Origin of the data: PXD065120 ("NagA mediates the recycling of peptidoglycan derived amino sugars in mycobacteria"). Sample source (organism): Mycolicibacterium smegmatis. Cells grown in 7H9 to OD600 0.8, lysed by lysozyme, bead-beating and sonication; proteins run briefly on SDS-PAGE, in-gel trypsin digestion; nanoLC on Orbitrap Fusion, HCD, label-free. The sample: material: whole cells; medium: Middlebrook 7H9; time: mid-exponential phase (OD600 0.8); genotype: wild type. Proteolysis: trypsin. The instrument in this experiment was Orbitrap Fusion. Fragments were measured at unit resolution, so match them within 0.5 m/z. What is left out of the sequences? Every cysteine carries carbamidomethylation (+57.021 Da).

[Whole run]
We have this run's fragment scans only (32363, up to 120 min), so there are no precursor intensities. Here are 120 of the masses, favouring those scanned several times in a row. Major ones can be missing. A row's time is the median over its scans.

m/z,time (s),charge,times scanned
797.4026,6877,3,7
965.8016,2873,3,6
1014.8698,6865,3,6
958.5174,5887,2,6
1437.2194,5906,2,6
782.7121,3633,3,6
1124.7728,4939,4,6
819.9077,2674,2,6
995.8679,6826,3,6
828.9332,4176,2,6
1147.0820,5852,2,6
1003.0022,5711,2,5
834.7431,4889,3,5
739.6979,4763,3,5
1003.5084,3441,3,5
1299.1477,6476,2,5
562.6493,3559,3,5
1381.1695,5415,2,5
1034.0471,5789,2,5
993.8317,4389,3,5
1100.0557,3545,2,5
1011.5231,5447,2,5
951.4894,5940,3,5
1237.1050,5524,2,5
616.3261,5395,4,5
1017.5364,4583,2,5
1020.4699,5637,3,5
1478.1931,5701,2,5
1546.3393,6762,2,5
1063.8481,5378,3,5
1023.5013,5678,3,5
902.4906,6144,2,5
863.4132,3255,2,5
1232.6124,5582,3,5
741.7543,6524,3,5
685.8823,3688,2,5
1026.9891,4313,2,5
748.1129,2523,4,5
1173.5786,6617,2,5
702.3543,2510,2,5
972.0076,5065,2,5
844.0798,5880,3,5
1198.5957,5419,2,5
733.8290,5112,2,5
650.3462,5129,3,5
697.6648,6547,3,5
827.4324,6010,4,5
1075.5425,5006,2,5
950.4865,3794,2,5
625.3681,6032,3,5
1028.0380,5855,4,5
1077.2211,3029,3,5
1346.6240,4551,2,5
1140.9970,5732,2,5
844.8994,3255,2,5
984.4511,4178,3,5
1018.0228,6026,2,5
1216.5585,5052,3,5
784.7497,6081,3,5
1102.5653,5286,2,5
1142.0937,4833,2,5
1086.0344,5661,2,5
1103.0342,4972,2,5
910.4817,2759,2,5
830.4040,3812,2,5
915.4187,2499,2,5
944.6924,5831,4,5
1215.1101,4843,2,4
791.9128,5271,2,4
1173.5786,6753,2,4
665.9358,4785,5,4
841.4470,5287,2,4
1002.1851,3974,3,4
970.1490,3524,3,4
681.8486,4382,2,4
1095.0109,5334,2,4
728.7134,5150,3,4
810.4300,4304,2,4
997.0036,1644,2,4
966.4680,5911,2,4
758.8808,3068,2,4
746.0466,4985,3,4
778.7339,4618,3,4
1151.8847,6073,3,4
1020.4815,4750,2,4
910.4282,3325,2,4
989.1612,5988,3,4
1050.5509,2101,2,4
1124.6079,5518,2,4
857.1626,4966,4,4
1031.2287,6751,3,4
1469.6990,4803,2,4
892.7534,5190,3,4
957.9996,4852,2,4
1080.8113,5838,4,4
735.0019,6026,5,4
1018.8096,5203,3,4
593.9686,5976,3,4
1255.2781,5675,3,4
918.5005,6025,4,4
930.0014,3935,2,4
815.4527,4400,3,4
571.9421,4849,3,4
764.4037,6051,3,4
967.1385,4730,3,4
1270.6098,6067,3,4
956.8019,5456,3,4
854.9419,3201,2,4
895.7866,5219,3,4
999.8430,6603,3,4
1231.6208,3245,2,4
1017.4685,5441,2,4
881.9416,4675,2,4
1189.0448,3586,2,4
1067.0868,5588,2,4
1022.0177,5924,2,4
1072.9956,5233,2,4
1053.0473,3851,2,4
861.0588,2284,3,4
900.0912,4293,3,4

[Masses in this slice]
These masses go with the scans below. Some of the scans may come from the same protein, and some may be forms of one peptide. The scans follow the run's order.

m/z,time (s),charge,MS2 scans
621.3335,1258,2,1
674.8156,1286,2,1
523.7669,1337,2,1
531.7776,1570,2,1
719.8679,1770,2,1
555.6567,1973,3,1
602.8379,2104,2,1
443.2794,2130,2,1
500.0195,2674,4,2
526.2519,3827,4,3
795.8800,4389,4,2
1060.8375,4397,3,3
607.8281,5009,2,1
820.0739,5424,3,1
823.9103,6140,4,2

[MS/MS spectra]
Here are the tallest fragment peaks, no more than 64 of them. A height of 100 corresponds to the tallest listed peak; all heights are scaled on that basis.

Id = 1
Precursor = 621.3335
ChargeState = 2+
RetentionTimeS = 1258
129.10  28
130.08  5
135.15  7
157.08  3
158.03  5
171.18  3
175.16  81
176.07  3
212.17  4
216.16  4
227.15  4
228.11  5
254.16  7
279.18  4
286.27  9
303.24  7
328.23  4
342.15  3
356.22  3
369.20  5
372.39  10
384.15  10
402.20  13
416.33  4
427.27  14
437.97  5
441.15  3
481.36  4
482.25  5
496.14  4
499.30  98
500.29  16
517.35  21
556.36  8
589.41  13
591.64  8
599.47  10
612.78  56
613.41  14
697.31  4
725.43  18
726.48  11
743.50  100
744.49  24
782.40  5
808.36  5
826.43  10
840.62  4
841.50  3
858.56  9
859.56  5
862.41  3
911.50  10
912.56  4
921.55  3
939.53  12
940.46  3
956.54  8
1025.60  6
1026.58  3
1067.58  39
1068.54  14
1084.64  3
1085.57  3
Proposed sequence: [Acetyl]-ANRDPETIKR
Probability correct: 0.99
Matched peaks: 157.08 = y1-H2O; 175.16 = y1; 228.11 = b2; 286.27 = y2-NH3; 303.24 = y2; 356.22 = a3; 372.39 = y6^2; 384.15 = b3; 416.33 = y3; 481.36 = b4-H2O; 482.25 = b4-NH3; 499.30 = b4; 500.29 = b4 iso1; 517.35 = y4; 612.78 = prec-H2O^2; 725.43 = b6; 743.50 = y6; 744.49 = y6 iso1; 808.36 = b7-H2O; 826.43 = b7; 858.56 = y7; 859.56 = y7 iso1; 911.50 = a8; 921.55 = b8-H2O; 939.53 = b8; 940.46 = b8 iso1; 1067.58 = b9; 1068.54 = b9 iso1

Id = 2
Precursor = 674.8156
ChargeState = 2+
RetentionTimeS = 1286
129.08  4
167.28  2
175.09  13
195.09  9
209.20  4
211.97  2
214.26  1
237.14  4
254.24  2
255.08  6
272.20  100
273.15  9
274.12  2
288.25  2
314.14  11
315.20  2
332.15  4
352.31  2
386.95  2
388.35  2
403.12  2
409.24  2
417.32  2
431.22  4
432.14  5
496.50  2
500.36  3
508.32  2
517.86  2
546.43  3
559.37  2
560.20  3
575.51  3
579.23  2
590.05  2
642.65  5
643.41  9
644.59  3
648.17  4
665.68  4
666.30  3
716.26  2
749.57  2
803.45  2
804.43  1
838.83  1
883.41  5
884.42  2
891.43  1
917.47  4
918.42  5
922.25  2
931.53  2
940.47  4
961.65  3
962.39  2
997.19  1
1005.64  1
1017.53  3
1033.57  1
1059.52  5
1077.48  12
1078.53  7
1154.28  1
Proposed sequence: HGHVDSTDLDPR
Probability correct: 0.99
Matched peaks: 175.09 = y1; 195.09 = b2; 255.08 = y2-NH3; 272.20 = y2; 314.14 = b3-H2O; 332.15 = b3; 431.22 = b4; 500.36 = y4; 918.42 = y8; 962.39 = b9; 1017.53 = y9; 1059.52 = b10-H2O; 1077.48 = b10; 1078.53 = b10 iso1

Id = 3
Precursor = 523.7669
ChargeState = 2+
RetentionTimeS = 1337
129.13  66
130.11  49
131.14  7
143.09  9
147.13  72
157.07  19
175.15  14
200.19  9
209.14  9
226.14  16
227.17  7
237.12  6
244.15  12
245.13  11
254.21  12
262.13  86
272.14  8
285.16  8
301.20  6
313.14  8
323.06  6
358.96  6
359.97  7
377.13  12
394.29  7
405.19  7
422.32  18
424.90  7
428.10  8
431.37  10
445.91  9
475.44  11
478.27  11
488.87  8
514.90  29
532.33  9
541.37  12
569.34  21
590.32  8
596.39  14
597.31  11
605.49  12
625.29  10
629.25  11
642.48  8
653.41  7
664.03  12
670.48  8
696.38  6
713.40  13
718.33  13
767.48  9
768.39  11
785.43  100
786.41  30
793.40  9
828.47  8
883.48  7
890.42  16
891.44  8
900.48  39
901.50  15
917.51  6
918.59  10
Proposed sequence: RPPAFTDDK
Probability correct: 0.99
Matched peaks: 129.13 = a1 or y1-H2O; 147.13 = y1; 226.14 = a2; 237.12 = b2-NH3; 244.15 = y2-H2O; 254.21 = b2; 262.13 = y2; 313.14 = y5^2; 377.13 = y3; 394.29 = a4; 405.19 = b4-NH3; 422.32 = b4; 445.91 = y8^2; 478.27 = y4; 514.90 = prec-H2O^2; 541.37 = a5; 569.34 = b5; 625.29 = y5; 653.41 = b6-NH3; 670.48 = b6; 696.38 = y6; 767.48 = b7-H2O; 768.39 = b7-NH3; 785.43 = b7; 786.41 = b7 iso1; 793.40 = y7; 883.48 = b8-NH3; 890.42 = y8; 891.44 = y8 iso1; 900.48 = b8; 901.50 = b8 iso1

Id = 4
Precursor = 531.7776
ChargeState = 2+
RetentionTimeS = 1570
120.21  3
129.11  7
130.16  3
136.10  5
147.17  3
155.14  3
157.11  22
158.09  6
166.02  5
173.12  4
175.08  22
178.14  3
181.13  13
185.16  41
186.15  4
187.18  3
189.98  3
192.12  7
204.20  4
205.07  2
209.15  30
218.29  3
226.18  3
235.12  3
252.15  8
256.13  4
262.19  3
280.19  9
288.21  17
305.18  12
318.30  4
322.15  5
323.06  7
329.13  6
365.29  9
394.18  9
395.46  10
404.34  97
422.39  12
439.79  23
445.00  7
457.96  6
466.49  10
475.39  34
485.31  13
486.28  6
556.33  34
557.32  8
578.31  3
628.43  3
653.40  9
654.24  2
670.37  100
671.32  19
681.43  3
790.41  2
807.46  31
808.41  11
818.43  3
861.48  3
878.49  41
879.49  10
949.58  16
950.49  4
Proposed sequence: IAAHNAYFR
Probability correct: 0.99
Matched peaks: 120.21 = immonium F; 136.10 = immonium Y; 157.11 = y1-H2O or a2; 175.08 = y1; 185.16 = b2; 256.13 = b3; 305.18 = y2-NH3; 322.15 = y2; 365.29 = a4; 404.34 = y6^2; 439.79 = y7^2; 475.39 = y8^2; 485.31 = y3; 556.33 = y4; 557.32 = y4 iso1; 578.31 = b6; 653.40 = y5-NH3; 654.24 = y5-NH3 iso1; 670.37 = y5; 671.32 = y5 iso1; 790.41 = y6-NH3; 807.46 = y6; 808.41 = y6 iso1; 861.48 = y7-NH3; 878.49 = y7; 879.49 = y7 iso1; 949.58 = y8; 950.49 = y8 iso1

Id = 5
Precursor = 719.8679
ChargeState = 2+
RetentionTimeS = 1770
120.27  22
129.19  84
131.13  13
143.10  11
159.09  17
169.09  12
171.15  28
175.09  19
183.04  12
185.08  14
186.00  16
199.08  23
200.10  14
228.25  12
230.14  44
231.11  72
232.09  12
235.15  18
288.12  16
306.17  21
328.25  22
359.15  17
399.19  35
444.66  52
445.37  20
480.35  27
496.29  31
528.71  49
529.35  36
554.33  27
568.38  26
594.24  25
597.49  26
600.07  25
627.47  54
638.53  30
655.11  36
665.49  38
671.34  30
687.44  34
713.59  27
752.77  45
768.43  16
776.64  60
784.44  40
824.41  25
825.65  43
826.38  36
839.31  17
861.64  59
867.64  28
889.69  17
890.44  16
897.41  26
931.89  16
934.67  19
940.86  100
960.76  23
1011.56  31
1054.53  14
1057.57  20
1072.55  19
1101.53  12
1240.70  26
Proposed sequence: VVTQNIDDLHER
Probability correct: 0.99
Matched peaks: 171.15 = a2; 175.09 = y1; 199.08 = b2; 554.33 = y4; 568.38 = b10^2; 784.44 = y6; 897.41 = y7; 1011.56 = y8; 1240.70 = y10

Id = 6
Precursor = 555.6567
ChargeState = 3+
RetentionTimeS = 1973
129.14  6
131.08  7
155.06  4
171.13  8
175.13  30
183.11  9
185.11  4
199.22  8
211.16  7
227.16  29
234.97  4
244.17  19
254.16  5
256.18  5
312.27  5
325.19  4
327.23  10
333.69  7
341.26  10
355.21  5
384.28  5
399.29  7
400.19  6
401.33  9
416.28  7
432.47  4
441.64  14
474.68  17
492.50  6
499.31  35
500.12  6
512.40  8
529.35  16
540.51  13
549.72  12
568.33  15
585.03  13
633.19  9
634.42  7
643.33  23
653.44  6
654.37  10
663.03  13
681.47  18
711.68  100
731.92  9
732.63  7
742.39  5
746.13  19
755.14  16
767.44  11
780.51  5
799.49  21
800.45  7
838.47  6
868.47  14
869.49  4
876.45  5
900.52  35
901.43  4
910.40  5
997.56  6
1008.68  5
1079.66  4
Proposed sequence: SRPGVALVTLNRPER
Probability correct: 0.99
Matched peaks: 171.13 = b3^2; 175.13 = y1; 227.16 = b2-NH3; 244.17 = b2; 341.26 = b3 or b7^2; 401.33 = y3; 441.64 = b9^2; 474.68 = y13^3; 540.51 = y9-H2O^2; 568.33 = b6; 585.03 = y10^2; 633.19 = b12^2; 663.03 = y12^2; 681.47 = b7 or b13^2; 711.68 = y13^2; 746.13 = b14^2; 767.44 = y6-NH3; 780.51 = b8; 868.47 = y7-NH3; 869.49 = y7-NH3 iso1; 1079.66 = y9-H2O

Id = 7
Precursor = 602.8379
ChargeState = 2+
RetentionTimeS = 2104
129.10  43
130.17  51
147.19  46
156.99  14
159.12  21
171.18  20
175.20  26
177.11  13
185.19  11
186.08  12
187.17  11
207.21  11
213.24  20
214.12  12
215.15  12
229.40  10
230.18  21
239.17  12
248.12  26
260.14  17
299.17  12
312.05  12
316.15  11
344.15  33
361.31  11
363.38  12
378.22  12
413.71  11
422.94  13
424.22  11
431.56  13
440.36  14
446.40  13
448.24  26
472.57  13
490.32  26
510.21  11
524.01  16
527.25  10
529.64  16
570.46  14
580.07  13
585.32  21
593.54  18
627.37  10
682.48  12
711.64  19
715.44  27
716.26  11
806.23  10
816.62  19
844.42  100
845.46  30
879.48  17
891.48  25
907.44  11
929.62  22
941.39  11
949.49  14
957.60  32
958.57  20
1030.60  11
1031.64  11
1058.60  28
Proposed sequence: GFSRPGIELTK
Probability correct: 0.99
Matched peaks: 129.10 = y1-H2O; 130.17 = y1-NH3; 147.19 = y1; 177.11 = a2; 230.18 = y2-H2O; 248.12 = y2; 361.31 = y3; 448.24 = b4; 490.32 = y4; 527.25 = b5-H2O; 585.32 = b6-NH3; 715.44 = b7; 716.26 = b7 iso1; 844.42 = b8; 845.46 = b8 iso1; 957.60 = b9; 958.57 = b9 iso1; 1030.60 = a10; 1058.60 = b10

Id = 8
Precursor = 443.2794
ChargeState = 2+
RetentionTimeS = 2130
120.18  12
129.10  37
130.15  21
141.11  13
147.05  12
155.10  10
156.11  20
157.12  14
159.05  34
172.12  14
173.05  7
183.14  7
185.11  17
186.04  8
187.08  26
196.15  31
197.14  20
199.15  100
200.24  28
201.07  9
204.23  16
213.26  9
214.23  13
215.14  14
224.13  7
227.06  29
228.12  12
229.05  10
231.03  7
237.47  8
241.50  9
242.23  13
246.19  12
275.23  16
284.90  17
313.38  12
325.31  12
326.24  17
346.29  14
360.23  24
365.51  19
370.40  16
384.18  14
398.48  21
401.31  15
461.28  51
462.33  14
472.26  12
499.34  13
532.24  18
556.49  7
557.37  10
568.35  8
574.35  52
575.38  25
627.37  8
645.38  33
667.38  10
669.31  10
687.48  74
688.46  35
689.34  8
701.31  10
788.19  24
Proposed sequence: VVILTGAGR
Probability correct: 0.95
Matched peaks: 199.15 = b2; 215.14 = y2-NH3; 231.03 = y5^2; 360.23 = y4; 461.28 = y5; 462.33 = y5 iso1; 557.37 = y6-NH3; 574.35 = y6; 575.38 = y6 iso1; 687.48 = y7; 688.46 = y7 iso1

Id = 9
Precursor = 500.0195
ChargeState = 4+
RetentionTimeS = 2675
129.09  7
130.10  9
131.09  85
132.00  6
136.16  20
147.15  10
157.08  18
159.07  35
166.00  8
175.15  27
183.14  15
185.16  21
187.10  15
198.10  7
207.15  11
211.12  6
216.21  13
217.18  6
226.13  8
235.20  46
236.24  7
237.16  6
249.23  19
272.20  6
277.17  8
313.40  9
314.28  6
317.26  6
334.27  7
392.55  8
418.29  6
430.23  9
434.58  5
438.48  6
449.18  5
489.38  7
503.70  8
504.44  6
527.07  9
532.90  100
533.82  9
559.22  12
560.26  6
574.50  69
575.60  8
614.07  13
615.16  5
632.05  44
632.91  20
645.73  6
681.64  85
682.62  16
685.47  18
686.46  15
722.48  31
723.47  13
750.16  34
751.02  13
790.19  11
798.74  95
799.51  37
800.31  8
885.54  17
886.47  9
Proposed sequence: SAGSVPHVDGLTRPTYALR
Probability correct: 0.99
Matched peaks: 131.09 = a2; 136.16 = immonium Y; 157.08 = y1-H2O; 159.07 = b2; 175.15 = y1; 198.10 = b3-H2O; 216.21 = b3; 489.38 = y8^2; 532.90 = y14^3; 574.50 = y10^2; 632.05 = y11^2; 681.64 = y12^2; 750.16 = y13^2; 798.74 = y14^2

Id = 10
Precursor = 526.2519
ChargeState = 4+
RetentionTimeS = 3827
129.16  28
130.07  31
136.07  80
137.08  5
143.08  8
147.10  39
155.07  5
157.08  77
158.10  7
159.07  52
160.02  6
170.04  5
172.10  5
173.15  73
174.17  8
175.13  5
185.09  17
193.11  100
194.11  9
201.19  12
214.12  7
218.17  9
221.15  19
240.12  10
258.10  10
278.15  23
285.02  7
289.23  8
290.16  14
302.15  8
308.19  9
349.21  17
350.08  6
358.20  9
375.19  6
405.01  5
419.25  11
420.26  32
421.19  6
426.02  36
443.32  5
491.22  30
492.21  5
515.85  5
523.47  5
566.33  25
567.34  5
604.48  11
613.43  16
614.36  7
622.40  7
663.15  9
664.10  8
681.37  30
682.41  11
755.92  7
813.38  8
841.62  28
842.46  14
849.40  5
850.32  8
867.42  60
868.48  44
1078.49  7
Proposed sequence: SLM[Oxidation]AFLVDAYTEDEAPNAK with an M+1 precursor
Probability correct: 0.45
Matched peaks: 129.16 = y1-H2O; 136.07 = immonium Y; 147.10 = y1; 173.15 = a2; 201.19 = b2; 218.17 = y2; 419.25 = b4; 566.33 = b5; 567.34 = b5 iso1

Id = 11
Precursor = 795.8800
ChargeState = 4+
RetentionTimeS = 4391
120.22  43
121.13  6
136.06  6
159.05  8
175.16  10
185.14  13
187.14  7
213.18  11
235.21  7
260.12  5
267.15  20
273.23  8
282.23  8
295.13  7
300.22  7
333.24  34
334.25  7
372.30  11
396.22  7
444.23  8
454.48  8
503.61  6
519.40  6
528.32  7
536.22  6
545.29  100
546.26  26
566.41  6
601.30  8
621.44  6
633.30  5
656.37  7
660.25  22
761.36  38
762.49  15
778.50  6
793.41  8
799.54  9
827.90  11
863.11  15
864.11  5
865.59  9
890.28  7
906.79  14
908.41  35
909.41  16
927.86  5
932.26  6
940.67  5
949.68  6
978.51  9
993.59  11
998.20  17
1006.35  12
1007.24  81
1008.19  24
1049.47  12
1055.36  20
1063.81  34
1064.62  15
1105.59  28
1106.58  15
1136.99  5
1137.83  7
Proposed sequence: DAGAEVLHGGVVPHQEGASSGGIFFTDPDGTR
Probability correct: 0.99
Matched peaks: 120.22 = immonium F; 159.05 = a2; 175.16 = y1; 187.14 = b2; 273.23 = y5^2; 333.24 = y3; 444.23 = b5; 545.29 = y5; 546.26 = y5 iso1; 656.37 = b7; 660.25 = y6; 761.36 = y7; 762.49 = y7 iso1; 793.41 = b8; 863.11 = b18^2; 906.79 = b19^2; 908.41 = y8; 909.41 = y8 iso1; 978.51 = b21^2 or a11; 998.20 = b22-H2O^2; 1007.24 = b22^2; 1055.36 = y9; 1063.81 = b23^2; 1105.59 = b12; 1106.58 = b12 iso1; 1136.99 = b24^2; 1137.83 = y22^2

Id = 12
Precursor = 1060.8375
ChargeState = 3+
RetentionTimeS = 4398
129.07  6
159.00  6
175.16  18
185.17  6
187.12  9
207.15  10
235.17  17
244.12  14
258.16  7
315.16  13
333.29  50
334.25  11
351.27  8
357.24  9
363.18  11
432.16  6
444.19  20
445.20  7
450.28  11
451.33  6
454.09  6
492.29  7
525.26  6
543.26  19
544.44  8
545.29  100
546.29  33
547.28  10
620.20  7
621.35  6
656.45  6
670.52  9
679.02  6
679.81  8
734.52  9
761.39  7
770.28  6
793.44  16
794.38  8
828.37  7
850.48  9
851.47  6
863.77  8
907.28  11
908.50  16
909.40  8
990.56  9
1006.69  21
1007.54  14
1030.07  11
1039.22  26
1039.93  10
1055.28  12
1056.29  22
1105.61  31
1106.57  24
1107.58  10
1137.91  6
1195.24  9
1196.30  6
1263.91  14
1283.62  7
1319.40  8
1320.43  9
The same neutral mass as scan 11, at another charge and at about the same time. Recurring here: that scan's b7, b8, b12, y1, y3, y5, y7 and y8.
Proposed sequence: DAGAEVLHGGVVPHQEGASSGGIFFTDPDGTR
Probability correct: 0.99
Matched peaks: 175.16 = y1; 187.12 = b2; 244.12 = b3; 258.16 = y2-H2O; 315.16 = b4; 333.29 = y3; 444.19 = b5; 445.20 = b5 iso1; 525.26 = b6-H2O; 543.26 = b6; 544.44 = b6 iso1; 545.29 = y5; 546.29 = y5 iso1; 656.45 = b7; 670.52 = b14^2; 734.52 = b15^2; 761.39 = y7; 793.44 = b8; 794.38 = b8 iso1; 850.48 = b9; 908.50 = y8; 909.40 = y8 iso1; 1105.61 = b12; 1106.57 = b12 iso1

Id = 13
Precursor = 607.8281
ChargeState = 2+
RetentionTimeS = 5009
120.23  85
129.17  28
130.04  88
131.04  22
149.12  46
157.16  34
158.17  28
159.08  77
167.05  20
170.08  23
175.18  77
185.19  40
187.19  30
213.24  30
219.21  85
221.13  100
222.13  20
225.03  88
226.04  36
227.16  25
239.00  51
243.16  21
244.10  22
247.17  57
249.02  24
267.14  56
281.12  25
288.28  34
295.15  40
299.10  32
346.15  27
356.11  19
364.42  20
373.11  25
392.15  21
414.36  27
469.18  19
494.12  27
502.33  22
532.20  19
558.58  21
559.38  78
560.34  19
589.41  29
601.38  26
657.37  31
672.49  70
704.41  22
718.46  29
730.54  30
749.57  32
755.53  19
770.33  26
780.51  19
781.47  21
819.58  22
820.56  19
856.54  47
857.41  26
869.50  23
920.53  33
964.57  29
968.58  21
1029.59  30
Proposed sequence: VFVVLYDMTK
Probability correct: 0.99
Matched peaks: 120.23 = immonium F; 129.17 = y1-H2O; 219.21 = a2; 247.17 = b2; 346.15 = b3; 494.12 = y4; 558.58 = y9^2 or b5; 657.37 = y5; 770.33 = y6; 869.50 = y7; 968.58 = y8

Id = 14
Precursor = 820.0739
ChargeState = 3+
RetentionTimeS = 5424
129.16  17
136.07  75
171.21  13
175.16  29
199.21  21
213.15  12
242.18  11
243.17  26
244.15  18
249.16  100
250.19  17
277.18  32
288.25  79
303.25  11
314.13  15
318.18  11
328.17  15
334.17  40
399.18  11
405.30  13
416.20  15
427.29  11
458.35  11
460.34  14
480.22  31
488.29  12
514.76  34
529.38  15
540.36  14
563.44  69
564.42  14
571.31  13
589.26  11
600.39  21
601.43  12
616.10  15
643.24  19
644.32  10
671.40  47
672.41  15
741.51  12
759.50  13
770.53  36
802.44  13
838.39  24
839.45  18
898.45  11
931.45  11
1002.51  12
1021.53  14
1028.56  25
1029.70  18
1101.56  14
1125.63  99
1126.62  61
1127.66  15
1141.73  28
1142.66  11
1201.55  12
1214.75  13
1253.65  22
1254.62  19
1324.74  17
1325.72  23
Proposed sequence: YIGVMADAAEIAGAPPEYVHDLR
Probability correct: 0.99
Matched peaks: 136.07 = immonium Y; 175.16 = y1; 249.16 = a2; 277.18 = b2; 288.25 = y2; 334.17 = b3; 405.30 = a4; 480.22 = y13^3; 514.76 = y8^2; 540.36 = y4; 563.44 = y9^2; 802.44 = y6; 931.45 = y7; 1021.53 = b10; 1028.56 = y8; 1029.70 = y8 iso1; 1125.63 = y9; 1126.62 = y9 iso1; 1253.65 = y11; 1254.62 = y11 iso1; 1324.74 = y12

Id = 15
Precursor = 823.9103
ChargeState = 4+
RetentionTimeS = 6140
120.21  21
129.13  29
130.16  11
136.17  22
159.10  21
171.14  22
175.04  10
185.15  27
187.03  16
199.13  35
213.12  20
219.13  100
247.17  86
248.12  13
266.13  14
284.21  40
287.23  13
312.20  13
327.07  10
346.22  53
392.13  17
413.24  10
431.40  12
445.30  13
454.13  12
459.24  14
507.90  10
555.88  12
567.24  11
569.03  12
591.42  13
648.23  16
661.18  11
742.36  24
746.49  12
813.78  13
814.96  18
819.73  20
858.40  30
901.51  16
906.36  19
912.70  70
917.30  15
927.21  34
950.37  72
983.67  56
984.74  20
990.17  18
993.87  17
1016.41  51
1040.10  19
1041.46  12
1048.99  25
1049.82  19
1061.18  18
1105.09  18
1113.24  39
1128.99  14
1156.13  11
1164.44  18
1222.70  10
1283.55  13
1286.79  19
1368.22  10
Proposed sequence: VFVVLYDMTKEDEEALDRWEGAELGIHK
Probability correct: 0.99
Matched peaks: 120.21 = immonium F; 129.13 = y1-H2O; 136.17 = immonium Y; 159.10 = immonium W; 199.13 = y3^2; 219.13 = a2; 247.17 = b2; 266.13 = y2-H2O; 284.21 = y2; 346.22 = b3; 445.30 = b4; 454.13 = y4; 567.24 = y5; 858.40 = y22^3; 912.70 = y23^3; 927.21 = y16^2; 950.37 = y24^3; 1016.41 = y26^3; 1048.99 = y18^2; 1113.24 = y19^2; 1286.79 = y22^2; 1368.22 = y23^2

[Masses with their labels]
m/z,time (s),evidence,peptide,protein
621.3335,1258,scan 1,[Acetyl]-ANRDPETIKR,DUF3618 domain-containing protein (I7GCU5)
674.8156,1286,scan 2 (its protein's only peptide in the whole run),HGHVDSTDLDPR,bsaP (rests on one peptide)
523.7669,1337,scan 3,RPPAFTDDK,echA12
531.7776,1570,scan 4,IAAHNAYFR,echA12
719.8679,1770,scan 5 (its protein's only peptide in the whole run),VVTQNIDDLHER,sir2 (rests on one peptide)
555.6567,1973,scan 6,SRPGVALVTLNRPER,echA12
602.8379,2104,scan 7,GFSRPGIELTK,echA12
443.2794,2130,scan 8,VVILTGAGR,echA12
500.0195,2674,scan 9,SAGSVPHVDGLTRPTYALR,echA12
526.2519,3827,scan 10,SLM[Oxidation]AFLVDAYTEDEAPNAK with an M+1 precursor (only a guess),"glyS, if the peptide is right"
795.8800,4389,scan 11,DAGAEVLHGGVVPHQEGASSGGIFFTDPDGTR,Lactoylglutathione lyase (I7GBJ6)
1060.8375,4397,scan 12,DAGAEVLHGGVVPHQEGASSGGIFFTDPDGTR,Lactoylglutathione lyase (I7GBJ6)
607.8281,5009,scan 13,VFVVLYDMTK,Gamma-glutamylcyclotransferase (A0QT68)
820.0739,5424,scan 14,YIGVMADAAEIAGAPPEYVHDLR,Gamma-glutamylcyclotransferase (A0QT68)
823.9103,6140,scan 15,VFVVLYDMTKEDEEALDRWEGAELGIHK,Gamma-glutamylcyclotransferase (A0QT68)

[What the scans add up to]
- Scans 3, 4, 6, 7, 8 and 9: 6 peptides of Enoyl-CoA hydratase (echA12, I7G1B9). These scans cover residues 15-29, 56-64, 74-92, 134-142, 213-223 and 267-275 of its 275 residues.
- Scans 13, 14 and 15: 3 peptides of Gamma-glutamylcyclotransferase (MSMEG_1734, A0QT68). These scans cover residues 60-87 and 124-146 of its 155 residues.